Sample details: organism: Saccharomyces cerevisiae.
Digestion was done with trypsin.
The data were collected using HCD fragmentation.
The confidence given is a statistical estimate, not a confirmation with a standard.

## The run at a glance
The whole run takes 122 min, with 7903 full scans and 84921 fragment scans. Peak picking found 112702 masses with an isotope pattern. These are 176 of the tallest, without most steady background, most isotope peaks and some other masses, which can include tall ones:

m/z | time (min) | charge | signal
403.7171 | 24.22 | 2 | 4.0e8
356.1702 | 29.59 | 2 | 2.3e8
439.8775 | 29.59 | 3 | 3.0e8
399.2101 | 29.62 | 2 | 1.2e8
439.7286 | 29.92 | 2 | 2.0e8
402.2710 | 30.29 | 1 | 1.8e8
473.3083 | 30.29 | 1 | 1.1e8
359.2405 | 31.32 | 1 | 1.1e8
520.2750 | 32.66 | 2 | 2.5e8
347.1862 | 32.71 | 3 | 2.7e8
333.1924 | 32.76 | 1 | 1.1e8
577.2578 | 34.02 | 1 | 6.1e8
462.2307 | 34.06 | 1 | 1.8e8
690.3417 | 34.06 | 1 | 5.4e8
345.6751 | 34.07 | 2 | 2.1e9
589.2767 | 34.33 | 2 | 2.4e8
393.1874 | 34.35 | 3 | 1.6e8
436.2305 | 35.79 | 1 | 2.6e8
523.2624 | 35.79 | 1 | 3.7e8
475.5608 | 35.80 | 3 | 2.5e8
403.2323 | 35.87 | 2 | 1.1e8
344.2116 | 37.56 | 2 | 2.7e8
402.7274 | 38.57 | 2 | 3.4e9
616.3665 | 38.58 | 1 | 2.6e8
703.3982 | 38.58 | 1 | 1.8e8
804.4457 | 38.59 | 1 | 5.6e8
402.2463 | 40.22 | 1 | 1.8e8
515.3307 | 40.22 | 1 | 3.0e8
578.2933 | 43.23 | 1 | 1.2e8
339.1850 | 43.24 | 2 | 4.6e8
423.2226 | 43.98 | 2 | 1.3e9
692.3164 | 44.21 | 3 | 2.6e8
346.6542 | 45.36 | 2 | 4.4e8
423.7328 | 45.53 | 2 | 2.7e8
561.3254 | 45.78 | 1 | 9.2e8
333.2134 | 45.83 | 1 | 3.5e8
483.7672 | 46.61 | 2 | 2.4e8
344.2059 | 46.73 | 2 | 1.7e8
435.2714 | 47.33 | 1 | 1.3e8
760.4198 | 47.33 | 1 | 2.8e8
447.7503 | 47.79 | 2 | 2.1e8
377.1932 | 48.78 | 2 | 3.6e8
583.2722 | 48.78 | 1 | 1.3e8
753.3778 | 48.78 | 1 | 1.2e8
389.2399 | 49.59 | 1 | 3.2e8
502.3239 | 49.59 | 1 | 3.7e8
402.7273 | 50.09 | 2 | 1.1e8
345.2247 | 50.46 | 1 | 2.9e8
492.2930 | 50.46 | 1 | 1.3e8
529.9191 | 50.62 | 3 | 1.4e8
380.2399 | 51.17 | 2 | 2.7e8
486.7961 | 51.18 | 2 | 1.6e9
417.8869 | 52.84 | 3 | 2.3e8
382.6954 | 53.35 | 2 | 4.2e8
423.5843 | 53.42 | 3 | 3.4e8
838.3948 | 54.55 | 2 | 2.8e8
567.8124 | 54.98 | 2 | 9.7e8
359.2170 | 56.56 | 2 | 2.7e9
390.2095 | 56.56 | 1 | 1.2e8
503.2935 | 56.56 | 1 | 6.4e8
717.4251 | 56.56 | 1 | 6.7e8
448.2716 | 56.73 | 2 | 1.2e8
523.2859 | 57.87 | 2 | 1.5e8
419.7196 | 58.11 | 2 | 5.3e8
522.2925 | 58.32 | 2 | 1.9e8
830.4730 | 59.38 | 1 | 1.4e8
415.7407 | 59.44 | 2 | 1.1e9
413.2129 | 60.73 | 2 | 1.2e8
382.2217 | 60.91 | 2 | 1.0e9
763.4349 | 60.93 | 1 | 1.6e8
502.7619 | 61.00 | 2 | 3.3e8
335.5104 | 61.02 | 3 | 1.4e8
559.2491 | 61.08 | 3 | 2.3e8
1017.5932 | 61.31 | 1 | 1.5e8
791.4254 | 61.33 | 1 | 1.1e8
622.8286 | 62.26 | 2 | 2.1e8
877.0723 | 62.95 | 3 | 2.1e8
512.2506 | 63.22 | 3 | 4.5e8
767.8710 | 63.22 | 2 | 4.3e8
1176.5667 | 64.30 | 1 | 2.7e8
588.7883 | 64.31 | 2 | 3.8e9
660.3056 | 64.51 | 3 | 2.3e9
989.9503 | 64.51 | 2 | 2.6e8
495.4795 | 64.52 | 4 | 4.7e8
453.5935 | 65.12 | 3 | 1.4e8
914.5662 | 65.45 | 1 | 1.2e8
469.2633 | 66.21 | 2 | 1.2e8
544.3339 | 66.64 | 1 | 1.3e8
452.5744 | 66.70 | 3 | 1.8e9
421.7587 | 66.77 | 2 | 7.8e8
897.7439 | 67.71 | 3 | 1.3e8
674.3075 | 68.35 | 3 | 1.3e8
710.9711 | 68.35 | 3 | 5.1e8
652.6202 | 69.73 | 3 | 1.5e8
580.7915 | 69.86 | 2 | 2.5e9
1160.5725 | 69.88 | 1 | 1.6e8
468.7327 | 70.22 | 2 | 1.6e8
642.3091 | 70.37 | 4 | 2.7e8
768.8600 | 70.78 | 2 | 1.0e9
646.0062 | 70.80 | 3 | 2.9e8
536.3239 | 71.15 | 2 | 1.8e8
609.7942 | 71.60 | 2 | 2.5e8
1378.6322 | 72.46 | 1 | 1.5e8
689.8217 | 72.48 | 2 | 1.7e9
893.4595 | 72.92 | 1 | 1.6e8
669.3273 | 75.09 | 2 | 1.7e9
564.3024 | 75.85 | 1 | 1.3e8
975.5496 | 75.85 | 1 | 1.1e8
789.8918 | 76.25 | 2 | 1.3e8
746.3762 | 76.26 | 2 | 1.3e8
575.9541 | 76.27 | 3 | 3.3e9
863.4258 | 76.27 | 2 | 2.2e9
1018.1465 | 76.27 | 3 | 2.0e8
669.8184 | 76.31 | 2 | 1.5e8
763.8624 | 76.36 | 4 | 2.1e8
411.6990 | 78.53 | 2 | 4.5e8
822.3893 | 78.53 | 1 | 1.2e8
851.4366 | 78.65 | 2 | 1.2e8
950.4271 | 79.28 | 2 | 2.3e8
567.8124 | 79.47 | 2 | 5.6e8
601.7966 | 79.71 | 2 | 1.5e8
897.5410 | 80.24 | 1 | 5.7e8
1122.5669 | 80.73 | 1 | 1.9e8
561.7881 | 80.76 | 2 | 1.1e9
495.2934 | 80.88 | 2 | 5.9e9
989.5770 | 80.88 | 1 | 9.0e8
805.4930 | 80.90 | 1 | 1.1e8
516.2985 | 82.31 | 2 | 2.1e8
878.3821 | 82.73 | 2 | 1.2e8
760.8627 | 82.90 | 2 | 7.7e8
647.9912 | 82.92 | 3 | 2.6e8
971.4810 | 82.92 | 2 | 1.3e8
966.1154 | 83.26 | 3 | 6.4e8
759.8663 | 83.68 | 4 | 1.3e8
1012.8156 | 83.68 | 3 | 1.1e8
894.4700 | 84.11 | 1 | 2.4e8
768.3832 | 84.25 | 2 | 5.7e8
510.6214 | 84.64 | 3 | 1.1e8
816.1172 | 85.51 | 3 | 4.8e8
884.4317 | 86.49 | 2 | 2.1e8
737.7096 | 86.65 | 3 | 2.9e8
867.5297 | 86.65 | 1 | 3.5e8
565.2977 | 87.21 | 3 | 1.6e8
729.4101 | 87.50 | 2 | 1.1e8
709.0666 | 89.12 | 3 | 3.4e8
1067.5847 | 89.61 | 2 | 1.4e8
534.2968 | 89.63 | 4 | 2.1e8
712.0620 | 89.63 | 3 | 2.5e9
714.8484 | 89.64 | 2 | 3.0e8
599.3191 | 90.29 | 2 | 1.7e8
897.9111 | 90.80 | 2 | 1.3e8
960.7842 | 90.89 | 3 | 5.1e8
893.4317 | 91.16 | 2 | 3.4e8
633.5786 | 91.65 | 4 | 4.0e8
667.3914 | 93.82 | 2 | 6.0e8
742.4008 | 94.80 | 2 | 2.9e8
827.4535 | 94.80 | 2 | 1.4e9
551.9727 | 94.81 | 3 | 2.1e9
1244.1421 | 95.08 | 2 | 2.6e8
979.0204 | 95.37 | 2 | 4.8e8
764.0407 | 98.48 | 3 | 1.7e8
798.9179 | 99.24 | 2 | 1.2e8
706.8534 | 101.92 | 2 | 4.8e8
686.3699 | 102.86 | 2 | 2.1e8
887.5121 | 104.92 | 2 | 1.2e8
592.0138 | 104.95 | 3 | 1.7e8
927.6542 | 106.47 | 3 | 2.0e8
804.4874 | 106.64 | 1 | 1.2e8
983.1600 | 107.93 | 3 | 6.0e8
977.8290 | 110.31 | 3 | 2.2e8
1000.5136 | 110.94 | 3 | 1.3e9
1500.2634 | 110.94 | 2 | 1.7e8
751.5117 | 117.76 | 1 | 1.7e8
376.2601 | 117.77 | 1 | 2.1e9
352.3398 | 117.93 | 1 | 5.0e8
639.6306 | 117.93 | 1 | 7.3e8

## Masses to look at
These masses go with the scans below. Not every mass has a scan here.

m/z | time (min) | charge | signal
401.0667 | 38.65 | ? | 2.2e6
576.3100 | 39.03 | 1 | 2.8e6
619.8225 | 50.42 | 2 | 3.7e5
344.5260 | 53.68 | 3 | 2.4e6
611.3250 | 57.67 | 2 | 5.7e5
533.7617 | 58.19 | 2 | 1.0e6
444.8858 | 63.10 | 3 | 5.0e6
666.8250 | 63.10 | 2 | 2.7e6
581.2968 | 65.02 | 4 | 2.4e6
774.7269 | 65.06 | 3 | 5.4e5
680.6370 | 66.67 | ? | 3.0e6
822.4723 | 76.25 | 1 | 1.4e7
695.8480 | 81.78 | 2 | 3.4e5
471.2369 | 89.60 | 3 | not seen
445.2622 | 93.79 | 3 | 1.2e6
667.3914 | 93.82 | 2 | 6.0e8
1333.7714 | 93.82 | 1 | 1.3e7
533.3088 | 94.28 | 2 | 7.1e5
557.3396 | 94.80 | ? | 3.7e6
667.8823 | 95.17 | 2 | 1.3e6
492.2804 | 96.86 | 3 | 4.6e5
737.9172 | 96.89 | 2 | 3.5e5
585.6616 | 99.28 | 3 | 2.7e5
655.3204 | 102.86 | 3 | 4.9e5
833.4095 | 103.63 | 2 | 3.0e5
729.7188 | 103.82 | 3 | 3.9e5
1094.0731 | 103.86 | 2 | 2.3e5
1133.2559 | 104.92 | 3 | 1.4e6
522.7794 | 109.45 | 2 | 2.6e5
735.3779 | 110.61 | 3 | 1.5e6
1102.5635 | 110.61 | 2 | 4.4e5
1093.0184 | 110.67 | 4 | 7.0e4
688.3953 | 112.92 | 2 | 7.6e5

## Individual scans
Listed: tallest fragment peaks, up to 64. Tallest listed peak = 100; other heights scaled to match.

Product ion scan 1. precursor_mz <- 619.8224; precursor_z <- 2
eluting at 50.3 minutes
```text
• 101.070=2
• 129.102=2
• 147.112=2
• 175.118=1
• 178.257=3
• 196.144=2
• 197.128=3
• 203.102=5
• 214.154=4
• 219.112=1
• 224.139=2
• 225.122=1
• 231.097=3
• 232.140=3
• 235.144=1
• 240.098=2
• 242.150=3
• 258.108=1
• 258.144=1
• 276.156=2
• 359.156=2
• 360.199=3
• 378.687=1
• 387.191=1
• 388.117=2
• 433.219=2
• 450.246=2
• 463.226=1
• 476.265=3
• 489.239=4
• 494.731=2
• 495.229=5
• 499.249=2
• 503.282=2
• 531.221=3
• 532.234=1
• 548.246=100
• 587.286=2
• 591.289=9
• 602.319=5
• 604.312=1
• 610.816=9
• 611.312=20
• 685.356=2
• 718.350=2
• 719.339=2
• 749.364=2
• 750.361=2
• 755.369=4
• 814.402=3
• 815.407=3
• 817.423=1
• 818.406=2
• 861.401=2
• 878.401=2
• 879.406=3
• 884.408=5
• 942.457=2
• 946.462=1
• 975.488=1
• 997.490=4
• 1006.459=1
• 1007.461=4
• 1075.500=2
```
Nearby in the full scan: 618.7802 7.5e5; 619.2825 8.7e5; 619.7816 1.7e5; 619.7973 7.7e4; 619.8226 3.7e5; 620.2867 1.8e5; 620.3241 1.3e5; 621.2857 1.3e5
Best match: QLIEHDVQEK - 0.99
Fragment matches: y1 (147.112) | y2 (276.156) | y4 (503.282) | y6 (755.369) | y7 (884.408) | y8 (997.490) | y8²⁺ (499.249) | b2 (242.150) | y1-H2O (129.102) | y2-H2O (258.144) | y3-NH3 (387.191) | b2-H2O (224.139) | b2-NH3 (225.122) | b5-NH3 (604.312) | b6-H2O (718.350) | b6-NH3 (719.339) | b7-H2O (817.423) | b7-NH3 (818.406) | b8-NH3 (946.462) | b9-NH3 (1075.500) | a1 (101.070) | a2 (214.154) | precursor-H2O²⁺ (610.816) | precursor-NH3²⁺ (611.312)

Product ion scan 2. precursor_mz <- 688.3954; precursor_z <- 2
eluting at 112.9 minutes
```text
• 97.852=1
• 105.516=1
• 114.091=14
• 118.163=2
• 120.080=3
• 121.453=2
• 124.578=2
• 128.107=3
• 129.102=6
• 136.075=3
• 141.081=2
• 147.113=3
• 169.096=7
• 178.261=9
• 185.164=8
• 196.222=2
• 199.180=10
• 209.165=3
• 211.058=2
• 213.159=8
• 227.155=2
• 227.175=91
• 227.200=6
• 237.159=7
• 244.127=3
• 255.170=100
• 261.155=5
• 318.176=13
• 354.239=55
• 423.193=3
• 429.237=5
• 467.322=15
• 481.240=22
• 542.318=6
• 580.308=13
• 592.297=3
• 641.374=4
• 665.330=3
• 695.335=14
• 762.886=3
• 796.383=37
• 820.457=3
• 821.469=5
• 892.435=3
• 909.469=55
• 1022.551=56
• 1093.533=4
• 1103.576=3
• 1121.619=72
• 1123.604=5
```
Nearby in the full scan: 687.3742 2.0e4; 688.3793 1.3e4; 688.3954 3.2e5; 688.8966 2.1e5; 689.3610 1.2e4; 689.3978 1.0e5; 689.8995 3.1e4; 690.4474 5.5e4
Best match: [Acetyl]-VIVILTDVYGNK - 0.80
Fragment matches: y1 (147.113) | y2 (261.155) | y3 (318.176) | y4 (481.240) | y5 (580.308) | y6 (695.335) | y7 (796.383) | y8 (909.469) | y9 (1022.551) | y10 (1121.619) | b2 (255.170) | b3 (354.239) | b4 (467.322) | y1-H2O (129.102) | y2-NH3 (244.127) | y8-NH3 (892.435) | b2-H2O (237.159) | a1 (114.091) | a2 (227.175) | internal IV-CO (185.164) | internal IV (213.159) | internal LTDV (429.237) | imm(Y) (136.075)

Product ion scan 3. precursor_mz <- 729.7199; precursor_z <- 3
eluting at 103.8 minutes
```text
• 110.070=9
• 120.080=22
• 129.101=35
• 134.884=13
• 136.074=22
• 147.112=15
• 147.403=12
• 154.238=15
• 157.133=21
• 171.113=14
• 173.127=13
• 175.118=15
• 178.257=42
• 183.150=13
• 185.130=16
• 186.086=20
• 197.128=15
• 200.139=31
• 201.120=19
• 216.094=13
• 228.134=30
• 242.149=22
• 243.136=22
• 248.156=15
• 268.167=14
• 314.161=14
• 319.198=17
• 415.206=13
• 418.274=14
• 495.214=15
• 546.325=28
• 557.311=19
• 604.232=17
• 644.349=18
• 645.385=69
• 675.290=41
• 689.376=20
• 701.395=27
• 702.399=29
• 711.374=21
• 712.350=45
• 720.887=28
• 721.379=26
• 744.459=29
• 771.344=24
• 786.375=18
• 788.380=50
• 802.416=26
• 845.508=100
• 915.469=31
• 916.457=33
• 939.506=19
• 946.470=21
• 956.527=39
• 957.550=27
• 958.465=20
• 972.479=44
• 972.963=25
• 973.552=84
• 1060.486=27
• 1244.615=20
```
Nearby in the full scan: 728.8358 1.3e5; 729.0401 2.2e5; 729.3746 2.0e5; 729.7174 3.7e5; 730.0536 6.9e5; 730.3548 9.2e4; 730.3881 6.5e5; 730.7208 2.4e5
Best match: ALM[Oxidation]DNNIQANIQTVVQVATK - 0.99
Fragment matches: y1 (147.112) | y2 (248.156) | y3 (319.198) | y4 (418.274) | y5 (546.325) | y6 (645.385) | y7 (744.459) | y8 (845.508) | y9 (973.552) | b2 (185.130) | y1-H2O (129.101) | y4-NH3²⁺ (201.120) | y9-NH3 (956.527) | b3-CH4SO (268.167) | b7-NH3 (771.344) | a2 (157.133)

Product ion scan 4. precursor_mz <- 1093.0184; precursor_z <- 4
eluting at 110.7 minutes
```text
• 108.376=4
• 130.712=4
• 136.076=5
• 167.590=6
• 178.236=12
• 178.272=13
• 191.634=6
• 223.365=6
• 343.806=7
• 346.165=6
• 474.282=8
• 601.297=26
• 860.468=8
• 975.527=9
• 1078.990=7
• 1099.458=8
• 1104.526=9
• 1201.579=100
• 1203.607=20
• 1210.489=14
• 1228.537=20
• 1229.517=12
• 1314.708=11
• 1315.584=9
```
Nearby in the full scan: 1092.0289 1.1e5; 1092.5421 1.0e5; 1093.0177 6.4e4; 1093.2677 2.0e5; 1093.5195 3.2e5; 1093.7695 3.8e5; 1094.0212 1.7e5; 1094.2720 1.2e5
Best match: ETVHESNSGWTPVYVTDNLATMSIQYMLPEDDSAIIWR - 0.60
Fragment matches: y3 (474.282) | y7 (860.468) | y9 (1104.526) | y10 (1201.579) | y10²⁺ (601.297) | b11 (1228.537) | b11-H2O (1210.489) | imm(Y) (136.076)

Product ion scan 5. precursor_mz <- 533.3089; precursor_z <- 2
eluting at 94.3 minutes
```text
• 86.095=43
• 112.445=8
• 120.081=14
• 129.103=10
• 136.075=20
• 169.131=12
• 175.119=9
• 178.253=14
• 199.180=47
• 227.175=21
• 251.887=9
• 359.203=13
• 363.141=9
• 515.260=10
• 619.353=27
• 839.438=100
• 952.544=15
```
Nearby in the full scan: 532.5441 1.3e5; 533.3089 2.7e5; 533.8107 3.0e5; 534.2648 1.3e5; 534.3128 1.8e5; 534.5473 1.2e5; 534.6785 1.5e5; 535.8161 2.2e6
Best match: ILGYFLPSR - 0.98
Fragment matches: y1 (175.119) | y3 (359.203) | y5 (619.353) | y7 (839.438) | b2 (227.175) | a2 (199.180) | imm(L/I) (86.095) | imm(F) (120.081) | imm(Y) (136.075)

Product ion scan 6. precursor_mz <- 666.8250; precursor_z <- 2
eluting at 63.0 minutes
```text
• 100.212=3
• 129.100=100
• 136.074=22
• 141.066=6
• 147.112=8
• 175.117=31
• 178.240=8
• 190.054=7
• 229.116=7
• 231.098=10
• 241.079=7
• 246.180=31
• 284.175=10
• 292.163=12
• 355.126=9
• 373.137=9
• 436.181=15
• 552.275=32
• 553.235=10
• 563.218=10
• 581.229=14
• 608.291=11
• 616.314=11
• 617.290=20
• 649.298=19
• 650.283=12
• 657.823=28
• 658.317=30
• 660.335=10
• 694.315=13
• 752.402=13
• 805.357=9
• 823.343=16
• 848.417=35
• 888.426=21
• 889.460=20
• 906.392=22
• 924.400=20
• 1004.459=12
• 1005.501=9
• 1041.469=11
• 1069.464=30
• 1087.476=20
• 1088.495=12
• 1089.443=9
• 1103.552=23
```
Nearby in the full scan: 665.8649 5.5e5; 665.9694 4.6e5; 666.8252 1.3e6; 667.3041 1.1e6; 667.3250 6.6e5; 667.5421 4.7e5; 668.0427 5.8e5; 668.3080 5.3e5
Best match: EENAHLETYKV - 0.99
Fragment matches: y2 (246.180) | y7 (889.460) | b3 (373.137) | b5 (581.229) | b6 (694.315) | b7 (823.343) | b8 (924.400) | b9 (1087.476) | b10²⁺ (608.291) | b2-H2O (241.079) | b3-H2O (355.126) | b5-H2O (563.218) | b7-H2O (805.357) | b8-H2O (906.392) | b9-H2O (1069.464) | a2 (231.098) | a5 (553.235) | precursor-H2O²⁺ (657.823) | precursor-NH3²⁺ (658.317) | internal YK (292.163) | imm(Y) (136.074)

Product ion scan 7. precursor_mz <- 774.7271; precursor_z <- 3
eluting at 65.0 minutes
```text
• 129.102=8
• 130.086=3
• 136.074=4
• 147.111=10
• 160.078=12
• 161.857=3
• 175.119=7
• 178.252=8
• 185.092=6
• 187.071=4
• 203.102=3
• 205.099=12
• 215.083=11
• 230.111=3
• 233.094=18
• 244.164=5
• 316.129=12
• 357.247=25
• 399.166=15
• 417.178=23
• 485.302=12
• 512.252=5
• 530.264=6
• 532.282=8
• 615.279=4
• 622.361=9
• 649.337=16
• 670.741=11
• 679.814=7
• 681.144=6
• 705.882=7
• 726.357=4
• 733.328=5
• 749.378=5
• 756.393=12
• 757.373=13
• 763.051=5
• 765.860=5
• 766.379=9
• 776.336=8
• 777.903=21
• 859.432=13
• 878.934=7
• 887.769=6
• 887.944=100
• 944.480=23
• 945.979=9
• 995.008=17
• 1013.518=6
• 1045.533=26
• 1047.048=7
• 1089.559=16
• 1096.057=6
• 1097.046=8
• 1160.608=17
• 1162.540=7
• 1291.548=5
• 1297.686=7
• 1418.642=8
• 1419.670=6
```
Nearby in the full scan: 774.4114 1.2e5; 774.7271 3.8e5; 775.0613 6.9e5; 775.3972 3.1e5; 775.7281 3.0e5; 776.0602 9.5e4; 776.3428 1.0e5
Best match: MTTTIGYGSLHAGSHSVHGAPLK - 0.99
Fragment matches: y1 (147.111) | y3 (357.247) | y5 (485.302) | y6 (622.361) | y11 (1089.559) | y12 (1160.608) | y13²⁺ (649.337) | y14²⁺ (705.882) | y16²⁺ (777.903) | y17²⁺ (859.432) | y18²⁺ (887.944) | y19²⁺ (944.480) | y20²⁺ (995.008) | y21²⁺ (1045.533) | y22²⁺ (1096.057) | b2 (233.094) | b11 (1162.540) | y1-H2O (129.102) | y1-NH3 (130.086) | y18-H2O²⁺ (878.934) | b2-H2O (215.083) | b3-H2O (316.129) | b4-H2O (417.178) | b5-H2O (530.264) | a2 (205.099) | internal TT-H2O (185.092) | internal TT (203.102) | imm(Y) (136.074)

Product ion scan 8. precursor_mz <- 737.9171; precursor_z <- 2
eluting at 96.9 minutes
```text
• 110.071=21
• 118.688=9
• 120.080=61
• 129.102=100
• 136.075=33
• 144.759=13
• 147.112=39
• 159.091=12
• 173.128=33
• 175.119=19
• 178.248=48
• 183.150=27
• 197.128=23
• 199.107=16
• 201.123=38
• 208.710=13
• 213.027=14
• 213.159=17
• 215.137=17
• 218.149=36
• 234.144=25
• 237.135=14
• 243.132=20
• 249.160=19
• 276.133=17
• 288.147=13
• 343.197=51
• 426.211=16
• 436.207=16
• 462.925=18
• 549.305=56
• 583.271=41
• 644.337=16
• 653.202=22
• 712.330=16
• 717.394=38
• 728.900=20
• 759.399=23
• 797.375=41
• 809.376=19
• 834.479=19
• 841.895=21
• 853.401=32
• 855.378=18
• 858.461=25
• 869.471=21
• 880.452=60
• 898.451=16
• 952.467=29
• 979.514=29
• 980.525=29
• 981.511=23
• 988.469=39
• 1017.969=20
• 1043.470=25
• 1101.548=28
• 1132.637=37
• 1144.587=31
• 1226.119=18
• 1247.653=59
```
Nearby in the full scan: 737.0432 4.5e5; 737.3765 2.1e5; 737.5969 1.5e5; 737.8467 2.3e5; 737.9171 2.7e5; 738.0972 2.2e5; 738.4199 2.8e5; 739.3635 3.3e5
Best match: KVN[Deamidated]GLQDIFQIAK - 0.99
Fragment matches: y1 (147.112) | y2 (218.149) | y7 (834.479) | y10 (1132.637) | y11 (1247.653) | b3 (343.197) | b8 (869.471) | b10 (1144.587) | y1-H2O (129.102) | y2-NH3 (201.123) | precursor-H2O²⁺ (728.900) | imm(F) (120.080)

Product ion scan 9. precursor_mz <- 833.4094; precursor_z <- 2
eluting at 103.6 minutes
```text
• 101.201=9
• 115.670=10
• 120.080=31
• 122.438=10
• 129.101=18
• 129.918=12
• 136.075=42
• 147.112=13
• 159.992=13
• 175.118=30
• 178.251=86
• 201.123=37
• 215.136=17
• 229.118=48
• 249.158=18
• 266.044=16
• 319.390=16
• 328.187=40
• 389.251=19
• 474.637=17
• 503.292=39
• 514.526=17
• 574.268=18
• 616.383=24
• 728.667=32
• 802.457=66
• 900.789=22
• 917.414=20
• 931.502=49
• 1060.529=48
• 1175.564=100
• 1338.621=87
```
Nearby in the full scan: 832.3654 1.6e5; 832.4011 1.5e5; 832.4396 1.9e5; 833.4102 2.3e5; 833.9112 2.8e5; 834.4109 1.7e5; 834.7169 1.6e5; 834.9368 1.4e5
Best match: LDVYDEEWLNTIR - 0.99
Fragment matches: y1 (175.118) | y3 (389.251) | y4 (503.292) | y5 (616.383) | y6 (802.457) | y7 (931.502) | y8 (1060.529) | y9 (1175.564) | y10 (1338.621) | b2 (229.118) | b3 (328.187) | a2 (201.123) | imm(Y) (136.075)

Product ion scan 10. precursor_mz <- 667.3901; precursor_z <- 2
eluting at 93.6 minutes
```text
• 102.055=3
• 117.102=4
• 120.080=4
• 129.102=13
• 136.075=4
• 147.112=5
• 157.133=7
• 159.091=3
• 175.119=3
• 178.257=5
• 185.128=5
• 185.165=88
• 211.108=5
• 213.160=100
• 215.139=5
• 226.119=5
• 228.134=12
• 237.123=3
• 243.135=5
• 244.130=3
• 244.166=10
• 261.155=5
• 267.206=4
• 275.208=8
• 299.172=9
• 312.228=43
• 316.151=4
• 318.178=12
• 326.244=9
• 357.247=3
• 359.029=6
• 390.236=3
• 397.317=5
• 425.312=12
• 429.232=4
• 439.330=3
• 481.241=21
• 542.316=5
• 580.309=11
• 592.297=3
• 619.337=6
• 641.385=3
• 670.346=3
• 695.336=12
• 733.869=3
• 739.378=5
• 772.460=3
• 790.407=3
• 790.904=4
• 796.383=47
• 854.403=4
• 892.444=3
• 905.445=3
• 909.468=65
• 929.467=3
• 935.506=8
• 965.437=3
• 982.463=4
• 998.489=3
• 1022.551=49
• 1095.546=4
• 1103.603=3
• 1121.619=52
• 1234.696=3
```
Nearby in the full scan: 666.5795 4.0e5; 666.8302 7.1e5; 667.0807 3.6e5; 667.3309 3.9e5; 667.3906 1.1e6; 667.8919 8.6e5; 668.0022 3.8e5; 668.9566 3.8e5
Best match: VIVILTDVYGNK - 0.99
Fragment matches: y1 (147.112) | y2 (261.155) | y3 (318.178) | y4 (481.241) | y5 (580.309) | y6 (695.336) | y7 (796.383) | y8 (909.468) | y9 (1022.551) | y10 (1121.619) | y11 (1234.696) | b2 (213.160) | b3 (312.228) | b4 (425.312) | y1-H2O (129.102) | y2-NH3 (244.130) | y8-NH3 (892.444) | y10-H2O (1103.603) | a2 (185.165) | a4 (397.317) | internal LT (215.139) | internal TDV (316.151) | internal IVI (326.244) | internal LTDV (429.232) | internal IVIL (439.330) | imm(Y) (136.075)
Further peaks fit a co-eluting peptide: VQALEEANNDLENKIQDWYDKK [z=4] - b2 (228.134) | y2 (275.208) | b3 (299.172) | y3 (390.236) | y5 (739.378) | y6 (854.403) | y7 (982.463) | y8 (1095.546)

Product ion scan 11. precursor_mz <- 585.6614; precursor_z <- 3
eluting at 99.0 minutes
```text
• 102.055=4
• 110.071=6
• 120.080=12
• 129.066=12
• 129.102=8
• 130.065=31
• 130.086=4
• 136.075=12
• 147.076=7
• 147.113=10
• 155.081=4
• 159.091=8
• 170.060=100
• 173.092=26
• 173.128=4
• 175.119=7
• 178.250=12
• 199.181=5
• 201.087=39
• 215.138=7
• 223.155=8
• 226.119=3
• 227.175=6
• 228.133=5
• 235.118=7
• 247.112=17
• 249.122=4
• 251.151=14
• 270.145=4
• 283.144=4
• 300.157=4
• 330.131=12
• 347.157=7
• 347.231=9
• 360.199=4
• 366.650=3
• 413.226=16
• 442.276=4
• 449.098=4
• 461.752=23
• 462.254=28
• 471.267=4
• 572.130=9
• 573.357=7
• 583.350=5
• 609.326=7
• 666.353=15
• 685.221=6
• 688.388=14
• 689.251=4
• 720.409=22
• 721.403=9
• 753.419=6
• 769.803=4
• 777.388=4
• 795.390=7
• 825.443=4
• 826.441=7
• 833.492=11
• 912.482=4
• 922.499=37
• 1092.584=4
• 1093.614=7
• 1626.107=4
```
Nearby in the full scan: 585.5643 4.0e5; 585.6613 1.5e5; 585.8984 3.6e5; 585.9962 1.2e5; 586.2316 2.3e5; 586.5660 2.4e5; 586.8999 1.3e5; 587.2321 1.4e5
Best match: HLGELLGIPHDLVWR - 0.99
Fragment matches: y1 (175.119) | y4 (573.357) | y5 (688.388) | y6 (825.443) | y6²⁺ (413.226) | y7 (922.499) | y7²⁺ (461.752) | y9 (1092.584) | b2 (251.151) | b7 (720.409) | b8 (833.492) | a2 (223.155) | internal LGE (300.157) | imm(E) (102.055) | imm(H) (110.071) | imm(W) (159.091)

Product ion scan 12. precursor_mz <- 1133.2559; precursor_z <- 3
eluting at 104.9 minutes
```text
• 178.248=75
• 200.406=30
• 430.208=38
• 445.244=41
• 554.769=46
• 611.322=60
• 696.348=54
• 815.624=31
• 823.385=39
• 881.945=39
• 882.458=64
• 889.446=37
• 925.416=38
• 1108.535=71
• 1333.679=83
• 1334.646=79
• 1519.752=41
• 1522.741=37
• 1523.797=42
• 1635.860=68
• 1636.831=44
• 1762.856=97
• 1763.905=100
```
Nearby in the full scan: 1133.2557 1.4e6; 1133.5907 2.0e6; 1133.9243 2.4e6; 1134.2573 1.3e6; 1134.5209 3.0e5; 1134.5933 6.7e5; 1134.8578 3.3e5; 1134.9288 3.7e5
Best match: SASQHAGLAGLDISTLLPFGQPVIVNDHNPNSK - 0.60
Fragment matches: y4 (445.244) | y6 (696.348) | y8 (925.416) | y12 (1333.679) | y16 (1762.856) | y16²⁺ (881.945) | b12 (1108.535) | b12²⁺ (554.769) | b13²⁺ (611.322) | b17 (1635.860) | internal PFGQ (430.208)

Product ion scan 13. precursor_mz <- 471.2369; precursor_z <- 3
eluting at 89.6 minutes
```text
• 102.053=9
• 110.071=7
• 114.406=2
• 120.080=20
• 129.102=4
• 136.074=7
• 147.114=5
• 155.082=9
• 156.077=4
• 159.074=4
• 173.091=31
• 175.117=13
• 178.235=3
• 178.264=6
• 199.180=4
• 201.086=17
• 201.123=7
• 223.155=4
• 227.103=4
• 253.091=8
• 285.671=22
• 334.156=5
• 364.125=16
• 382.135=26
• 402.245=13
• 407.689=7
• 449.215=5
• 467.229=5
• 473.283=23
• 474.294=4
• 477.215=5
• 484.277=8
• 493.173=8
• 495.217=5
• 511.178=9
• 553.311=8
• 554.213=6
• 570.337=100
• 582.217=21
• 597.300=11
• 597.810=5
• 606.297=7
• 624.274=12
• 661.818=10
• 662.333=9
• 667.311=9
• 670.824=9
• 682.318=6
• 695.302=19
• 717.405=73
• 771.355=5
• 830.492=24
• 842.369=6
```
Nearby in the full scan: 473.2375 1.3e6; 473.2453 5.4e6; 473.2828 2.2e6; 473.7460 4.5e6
Best match: AEEDHIFPANLR - 0.99
Fragment matches: y1 (175.117) | y3 (402.245) | y4 (473.283) | y5 (570.337) | y5²⁺ (285.671) | y6 (717.405) | y7 (830.492) | y8²⁺ (484.277) | y11²⁺ (670.824) | b2 (201.086) | b5 (582.217) | b6 (695.302) | b7 (842.369) | y5-NH3 (553.311) | y10-H2O²⁺ (597.300) | y10-NH3²⁺ (597.810) | y11-H2O²⁺ (661.818) | y11-NH3²⁺ (662.333) | a2 (173.091) | internal DH (253.091) | internal EDH-H2O (364.125) | internal EDH (382.135) | internal EDHI (495.217) | internal EEDH (511.178) | imm(E) (102.053) | imm(H) (110.071) | imm(F) (120.080)

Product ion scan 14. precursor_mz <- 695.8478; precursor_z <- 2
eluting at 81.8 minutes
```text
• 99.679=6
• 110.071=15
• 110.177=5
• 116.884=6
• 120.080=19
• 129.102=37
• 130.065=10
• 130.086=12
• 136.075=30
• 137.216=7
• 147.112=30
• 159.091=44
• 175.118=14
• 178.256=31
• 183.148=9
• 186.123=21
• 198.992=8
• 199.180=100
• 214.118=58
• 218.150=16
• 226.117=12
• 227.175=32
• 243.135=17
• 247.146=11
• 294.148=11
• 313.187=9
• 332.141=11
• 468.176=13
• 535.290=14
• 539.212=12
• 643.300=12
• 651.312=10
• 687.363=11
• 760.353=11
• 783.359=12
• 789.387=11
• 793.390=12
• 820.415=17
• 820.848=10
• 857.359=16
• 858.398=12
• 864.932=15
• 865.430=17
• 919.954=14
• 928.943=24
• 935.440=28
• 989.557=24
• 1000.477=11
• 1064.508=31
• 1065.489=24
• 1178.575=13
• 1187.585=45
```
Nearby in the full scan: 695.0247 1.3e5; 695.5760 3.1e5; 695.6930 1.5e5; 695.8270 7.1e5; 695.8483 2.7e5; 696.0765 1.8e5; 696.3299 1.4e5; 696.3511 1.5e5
Best match: VNIEDGLDGAIM[Oxidation]K - 0.99
Fragment matches: y1 (147.112) | y2 (294.148) | y5 (535.290) | y8 (820.415) | y9 (935.440) | y10 (1064.508) | b2 (214.118) | y1-H2O (129.102) | y1-NH3 (130.086) | a2 (186.123)

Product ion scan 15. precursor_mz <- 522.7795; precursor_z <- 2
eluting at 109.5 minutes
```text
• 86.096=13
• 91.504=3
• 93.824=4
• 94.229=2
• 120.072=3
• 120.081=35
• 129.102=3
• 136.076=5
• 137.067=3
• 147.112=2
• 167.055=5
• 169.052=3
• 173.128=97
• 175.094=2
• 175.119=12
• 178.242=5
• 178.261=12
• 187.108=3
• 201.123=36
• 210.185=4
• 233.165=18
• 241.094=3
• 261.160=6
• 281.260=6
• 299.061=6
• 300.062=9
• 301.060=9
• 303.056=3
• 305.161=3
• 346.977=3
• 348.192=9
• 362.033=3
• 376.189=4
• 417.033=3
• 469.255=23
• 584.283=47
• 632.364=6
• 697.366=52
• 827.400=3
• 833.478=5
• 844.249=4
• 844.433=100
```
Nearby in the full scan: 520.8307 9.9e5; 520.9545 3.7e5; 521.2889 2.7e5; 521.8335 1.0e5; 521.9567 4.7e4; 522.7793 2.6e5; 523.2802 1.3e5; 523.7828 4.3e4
Best match: SLFLDFFR - 0.99
Fragment matches: y1 (175.119) | y3 (469.255) | y4 (584.283) | y5 (697.366) | y6 (844.433) | b2 (201.123) | b3 (348.192) | y2-NH3 (305.161) | y6-NH3 (827.400) | a2 (173.128) | internal LF-CO (233.165) | internal LF (261.160) | internal FLD (376.189) | imm(L/I) (86.096) | imm(F) (120.081)

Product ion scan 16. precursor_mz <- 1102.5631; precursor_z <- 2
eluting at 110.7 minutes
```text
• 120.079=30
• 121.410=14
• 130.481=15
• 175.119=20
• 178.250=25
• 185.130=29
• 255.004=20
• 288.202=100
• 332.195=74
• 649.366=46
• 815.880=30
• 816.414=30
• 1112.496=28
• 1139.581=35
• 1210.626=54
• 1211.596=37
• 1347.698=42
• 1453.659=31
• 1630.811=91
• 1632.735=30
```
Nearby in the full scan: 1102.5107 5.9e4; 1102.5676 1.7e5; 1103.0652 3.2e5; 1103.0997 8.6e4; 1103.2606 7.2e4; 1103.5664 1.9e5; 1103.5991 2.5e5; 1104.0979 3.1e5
Best match: ALFLEPWHADIFDFVDIR - 0.90
Fragment matches: y1 (175.119) | y2 (288.202) | y5 (649.366) | y9 (1139.581) | y10 (1210.626) | y13 (1630.811) | b2 (185.130) | b3 (332.195) | imm(F) (120.079)

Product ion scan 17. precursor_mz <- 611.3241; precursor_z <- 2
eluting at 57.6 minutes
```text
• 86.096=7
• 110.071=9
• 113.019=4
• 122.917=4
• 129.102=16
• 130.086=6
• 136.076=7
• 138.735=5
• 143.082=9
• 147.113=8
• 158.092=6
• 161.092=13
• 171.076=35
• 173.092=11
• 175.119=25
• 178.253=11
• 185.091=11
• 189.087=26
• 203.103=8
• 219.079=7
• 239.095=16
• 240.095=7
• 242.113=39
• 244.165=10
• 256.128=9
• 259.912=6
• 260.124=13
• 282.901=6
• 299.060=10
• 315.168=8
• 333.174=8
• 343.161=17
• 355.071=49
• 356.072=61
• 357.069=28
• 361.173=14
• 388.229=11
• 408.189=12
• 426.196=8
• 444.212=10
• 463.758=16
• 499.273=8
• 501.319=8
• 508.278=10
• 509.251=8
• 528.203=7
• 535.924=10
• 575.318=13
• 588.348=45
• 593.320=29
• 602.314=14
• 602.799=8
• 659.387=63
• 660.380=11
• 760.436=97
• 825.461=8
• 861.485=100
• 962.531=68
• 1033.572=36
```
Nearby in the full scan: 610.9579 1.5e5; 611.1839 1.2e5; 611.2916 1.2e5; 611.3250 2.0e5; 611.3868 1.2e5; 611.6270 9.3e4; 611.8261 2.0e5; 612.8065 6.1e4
Best match: TSATTTASINVR - 0.99
Fragment matches: y1 (175.119) | y3 (388.229) | y4 (501.319) | y5 (588.348) | y6 (659.387) | y7 (760.436) | y8 (861.485) | y9 (962.531) | y10 (1033.572) | b2 (189.087) | b3 (260.124) | b4 (361.173) | y1-NH3 (158.092) | y10-H2O²⁺ (508.278) | b2-H2O (171.076) | b3-H2O (242.113) | b4-H2O (343.161) | b5-H2O (444.212) | a2 (161.092) | precursor-H2O²⁺ (602.314) | internal AT (173.092) | internal TT (203.103) | internal SIN (315.168) | imm(L/I) (86.096)

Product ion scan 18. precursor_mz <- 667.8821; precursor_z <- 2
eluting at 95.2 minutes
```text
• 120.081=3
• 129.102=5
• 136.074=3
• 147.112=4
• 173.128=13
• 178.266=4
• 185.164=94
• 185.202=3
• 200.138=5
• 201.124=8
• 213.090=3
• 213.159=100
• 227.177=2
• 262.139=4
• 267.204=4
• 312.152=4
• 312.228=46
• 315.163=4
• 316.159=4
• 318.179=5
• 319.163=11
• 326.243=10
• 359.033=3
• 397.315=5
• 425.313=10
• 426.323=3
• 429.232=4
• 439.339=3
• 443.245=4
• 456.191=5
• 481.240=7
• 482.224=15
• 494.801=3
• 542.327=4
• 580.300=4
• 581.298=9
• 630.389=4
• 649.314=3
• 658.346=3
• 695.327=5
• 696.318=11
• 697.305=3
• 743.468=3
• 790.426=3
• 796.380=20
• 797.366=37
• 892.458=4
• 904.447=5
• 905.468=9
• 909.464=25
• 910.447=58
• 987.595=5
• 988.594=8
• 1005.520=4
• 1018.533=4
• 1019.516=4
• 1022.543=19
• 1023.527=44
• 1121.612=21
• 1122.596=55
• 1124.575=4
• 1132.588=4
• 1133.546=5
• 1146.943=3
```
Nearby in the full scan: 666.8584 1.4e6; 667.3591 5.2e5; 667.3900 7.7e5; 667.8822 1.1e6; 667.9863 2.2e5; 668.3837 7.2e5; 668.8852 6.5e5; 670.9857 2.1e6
Compared with scan 10, the neutral mass is about 0.98 Da heavier. Recurring here: that scan's b2, b3, b4 and y1. Moved by the same mass: that scan's y2 to 262.139, y3 to 319.163, y4 to 482.224, y5 to 581.298, y6 to 696.318.
Best match: VIVILTDVYGN[Deamidated]K - 0.99
Fragment matches: y1 (147.112) | y2 (262.139) | y3 (319.163) | y4 (482.224) | y5 (581.298) | y6 (696.318) | y7 (797.366) | y8 (910.447) | y9 (1023.527) | y10 (1122.596) | b2 (213.159) | b3 (312.228) | b4 (425.313) | y1-H2O (129.102) | y9-H2O (1005.520) | a2 (185.164) | a4 (397.315) | internal IL (227.177) | internal IVI (326.243) | internal LTDV (429.232) | internal ILTD (443.245) | imm(Y) (136.074)

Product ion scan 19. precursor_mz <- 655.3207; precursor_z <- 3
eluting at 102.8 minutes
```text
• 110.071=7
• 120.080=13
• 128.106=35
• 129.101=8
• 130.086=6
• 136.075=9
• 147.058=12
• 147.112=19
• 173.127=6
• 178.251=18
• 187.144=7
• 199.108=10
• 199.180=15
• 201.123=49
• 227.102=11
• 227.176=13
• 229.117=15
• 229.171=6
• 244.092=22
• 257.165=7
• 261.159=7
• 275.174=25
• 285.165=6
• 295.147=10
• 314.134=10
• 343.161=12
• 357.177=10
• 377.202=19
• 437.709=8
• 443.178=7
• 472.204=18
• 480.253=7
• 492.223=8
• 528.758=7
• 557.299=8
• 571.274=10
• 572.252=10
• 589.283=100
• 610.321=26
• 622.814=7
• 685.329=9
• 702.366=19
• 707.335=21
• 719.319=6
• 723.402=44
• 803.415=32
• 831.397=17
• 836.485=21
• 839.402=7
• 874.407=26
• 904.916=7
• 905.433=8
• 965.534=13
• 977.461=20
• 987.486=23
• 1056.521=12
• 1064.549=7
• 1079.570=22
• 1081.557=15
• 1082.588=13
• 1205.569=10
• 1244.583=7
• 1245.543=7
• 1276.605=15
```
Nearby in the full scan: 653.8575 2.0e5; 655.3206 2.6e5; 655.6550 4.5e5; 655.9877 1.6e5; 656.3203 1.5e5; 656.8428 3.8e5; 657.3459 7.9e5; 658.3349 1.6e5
Best match: [+42.0106]-LFTFHADIC[+71.0371]TLPDTEK - 0.35
Fragment matches: y1 (147.112) | y3 (377.202) | y4 (492.223) | y5 (589.283) | y5²⁺ (295.147) | y6 (702.366) | y7 (803.415) | y8 (977.461) | y10 (1205.569) | y11 (1276.605) | y12²⁺ (707.335) | y14²⁺ (831.397) | y15²⁺ (904.916) | b7 (874.407) | b7²⁺ (437.709) | b8 (987.486) | y1-H2O (129.101) | y1-NH3 (130.086) | y5-H2O (571.274) | y5-NH3 (572.252) | y6-NH3 (685.329) | b10-H2O (1244.583) | a1 (128.106) | a2 (275.174) | internal DI-CO (201.123) | internal DI (229.117) | internal PDT (314.134) | internal PDTE (443.178) | imm(H) (110.071) | imm(F) (120.080)

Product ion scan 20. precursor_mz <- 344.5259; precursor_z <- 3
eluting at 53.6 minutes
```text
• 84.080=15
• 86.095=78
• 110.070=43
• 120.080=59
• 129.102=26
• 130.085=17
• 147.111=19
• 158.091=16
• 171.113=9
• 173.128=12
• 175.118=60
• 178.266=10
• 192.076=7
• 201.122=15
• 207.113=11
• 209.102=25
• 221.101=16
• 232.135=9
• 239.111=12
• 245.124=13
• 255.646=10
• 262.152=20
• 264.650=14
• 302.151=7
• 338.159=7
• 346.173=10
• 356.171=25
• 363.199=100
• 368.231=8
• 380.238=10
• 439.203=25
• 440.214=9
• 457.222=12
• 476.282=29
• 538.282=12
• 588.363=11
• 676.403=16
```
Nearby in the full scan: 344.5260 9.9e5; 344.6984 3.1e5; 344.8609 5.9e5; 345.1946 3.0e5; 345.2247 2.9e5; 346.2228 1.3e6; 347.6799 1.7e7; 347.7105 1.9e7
Best match: FAHTVITSR - 0.99
Fragment matches: y1 (175.118) | y2 (262.152) | y3 (363.199) | y4 (476.282) | y6 (676.403) | b3 (356.171) | b4 (457.222) | y1-NH3 (158.091) | y2-NH3 (245.124) | y3-NH3 (346.173) | b3-H2O (338.159) | b4-H2O (439.203) | b5-H2O (538.282) | internal TV-CO (173.128) | internal TV (201.122) | internal AH (209.102) | imm(L/I) (86.095) | imm(H) (110.070) | imm(F) (120.080)

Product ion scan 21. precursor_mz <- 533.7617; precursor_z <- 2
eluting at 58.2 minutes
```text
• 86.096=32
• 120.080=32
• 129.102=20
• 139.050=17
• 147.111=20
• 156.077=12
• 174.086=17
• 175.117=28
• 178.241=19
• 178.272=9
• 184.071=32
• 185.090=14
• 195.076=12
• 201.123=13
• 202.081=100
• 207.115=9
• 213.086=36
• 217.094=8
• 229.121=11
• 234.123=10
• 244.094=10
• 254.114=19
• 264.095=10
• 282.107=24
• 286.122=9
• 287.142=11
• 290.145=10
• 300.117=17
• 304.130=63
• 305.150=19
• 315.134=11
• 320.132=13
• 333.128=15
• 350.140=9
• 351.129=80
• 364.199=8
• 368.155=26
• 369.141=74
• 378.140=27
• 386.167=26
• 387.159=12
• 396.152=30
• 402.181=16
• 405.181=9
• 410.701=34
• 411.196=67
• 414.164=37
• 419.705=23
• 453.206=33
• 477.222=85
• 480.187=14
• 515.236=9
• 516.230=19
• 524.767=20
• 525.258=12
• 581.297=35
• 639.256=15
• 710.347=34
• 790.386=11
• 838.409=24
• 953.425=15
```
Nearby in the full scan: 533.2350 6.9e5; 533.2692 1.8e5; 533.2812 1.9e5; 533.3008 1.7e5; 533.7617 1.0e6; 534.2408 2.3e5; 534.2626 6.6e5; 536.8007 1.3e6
Best match: LDQEKYDR - 0.99
Fragment matches: y1 (175.117) | y2 (290.145) | y3 (453.206) | y4 (581.297) | y5 (710.347) | y6 (838.409) | y6²⁺ (419.705) | y7 (953.425) | y7²⁺ (477.222) | b2 (229.121) | y6-H2O²⁺ (410.701) | y6-NH3²⁺ (411.196) | a2 (201.123) | precursor-NH3²⁺ (525.258) | imm(L/I) (86.096)

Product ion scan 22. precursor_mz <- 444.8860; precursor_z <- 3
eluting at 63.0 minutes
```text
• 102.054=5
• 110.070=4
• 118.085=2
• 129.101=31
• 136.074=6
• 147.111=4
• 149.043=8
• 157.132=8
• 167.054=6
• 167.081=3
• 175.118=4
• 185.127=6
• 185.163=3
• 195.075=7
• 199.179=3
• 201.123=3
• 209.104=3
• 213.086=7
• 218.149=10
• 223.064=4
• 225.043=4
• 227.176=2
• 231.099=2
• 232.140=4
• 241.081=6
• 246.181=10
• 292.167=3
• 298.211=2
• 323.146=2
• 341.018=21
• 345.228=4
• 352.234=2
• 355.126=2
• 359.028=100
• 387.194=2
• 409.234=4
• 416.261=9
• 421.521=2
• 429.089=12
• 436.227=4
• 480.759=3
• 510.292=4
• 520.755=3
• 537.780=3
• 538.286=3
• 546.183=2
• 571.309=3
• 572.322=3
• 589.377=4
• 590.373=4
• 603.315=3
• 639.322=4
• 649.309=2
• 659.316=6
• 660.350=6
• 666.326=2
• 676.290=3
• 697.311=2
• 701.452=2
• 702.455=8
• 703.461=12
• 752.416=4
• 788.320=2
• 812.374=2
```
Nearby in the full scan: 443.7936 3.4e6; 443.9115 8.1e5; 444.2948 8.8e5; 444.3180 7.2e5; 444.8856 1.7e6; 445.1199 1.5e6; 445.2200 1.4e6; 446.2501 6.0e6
Best match: EENAHLETYKV - 0.90
Fragment matches: y1 (118.085) | y2 (246.181) | y4 (510.292) | y6 (752.416) | y8²⁺ (480.759) | y9²⁺ (537.780) | b2-H2O (241.081) | b3-H2O (355.126) | a1 (102.054) | a2 (231.099) | imm(H) (110.070) | imm(Y) (136.074) | y9²⁺ isotope (538.286)

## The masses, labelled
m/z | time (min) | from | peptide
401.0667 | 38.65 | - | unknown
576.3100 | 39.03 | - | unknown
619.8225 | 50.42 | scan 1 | QLIEHDVQEK
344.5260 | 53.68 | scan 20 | FAHTVITSR
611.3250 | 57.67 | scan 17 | TSATTTASINVR
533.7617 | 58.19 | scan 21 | LDQEKYDR
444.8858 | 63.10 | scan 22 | EENAHLETYKV
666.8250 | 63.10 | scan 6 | EENAHLETYKV
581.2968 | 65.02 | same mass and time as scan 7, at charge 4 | MTTTIGYGSLHAGSHSVHGAPLK
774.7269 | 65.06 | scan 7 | MTTTIGYGSLHAGSHSVHGAPLK
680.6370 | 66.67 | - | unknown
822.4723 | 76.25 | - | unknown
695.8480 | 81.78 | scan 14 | VNIEDGLDGAIM[Oxidation]K
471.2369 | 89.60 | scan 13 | AEEDHIFPANLR
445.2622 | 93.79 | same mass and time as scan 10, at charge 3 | VIVILTDVYGNK
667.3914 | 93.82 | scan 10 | VIVILTDVYGNK
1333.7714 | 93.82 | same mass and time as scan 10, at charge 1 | VIVILTDVYGNK
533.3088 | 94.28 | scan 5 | ILGYFLPSR
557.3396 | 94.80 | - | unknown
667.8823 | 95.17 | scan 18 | VIVILTDVYGN[Deamidated]K
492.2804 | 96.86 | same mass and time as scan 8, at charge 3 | KVN[Deamidated]GLQDIFQIAK
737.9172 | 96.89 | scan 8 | KVN[Deamidated]GLQDIFQIAK
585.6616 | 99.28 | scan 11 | HLGELLGIPHDLVWR
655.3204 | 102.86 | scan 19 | [+42.0106]-LFTFHADIC[+71.0371]TLPDTEK (only a guess)
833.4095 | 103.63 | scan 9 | LDVYDEEWLNTIR
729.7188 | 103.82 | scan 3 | ALM[Oxidation]DNNIQANIQTVVQVATK
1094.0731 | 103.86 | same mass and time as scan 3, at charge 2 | ALM[Oxidation]DNNIQANIQTVVQVATK
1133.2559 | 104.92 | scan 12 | SASQHAGLAGLDISTLLPFGQPVIVNDHNPNSK (uncertain)
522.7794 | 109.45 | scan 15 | SLFLDFFR
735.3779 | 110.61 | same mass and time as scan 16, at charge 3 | ALFLEPWHADIFDFVDIR
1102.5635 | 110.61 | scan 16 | ALFLEPWHADIFDFVDIR
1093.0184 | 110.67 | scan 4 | ETVHESNSGWTPVYVTDNLATMSIQYMLPEDDSAIIWR (uncertain)
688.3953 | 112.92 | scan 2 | [Acetyl]-VIVILTDVYGNK (uncertain)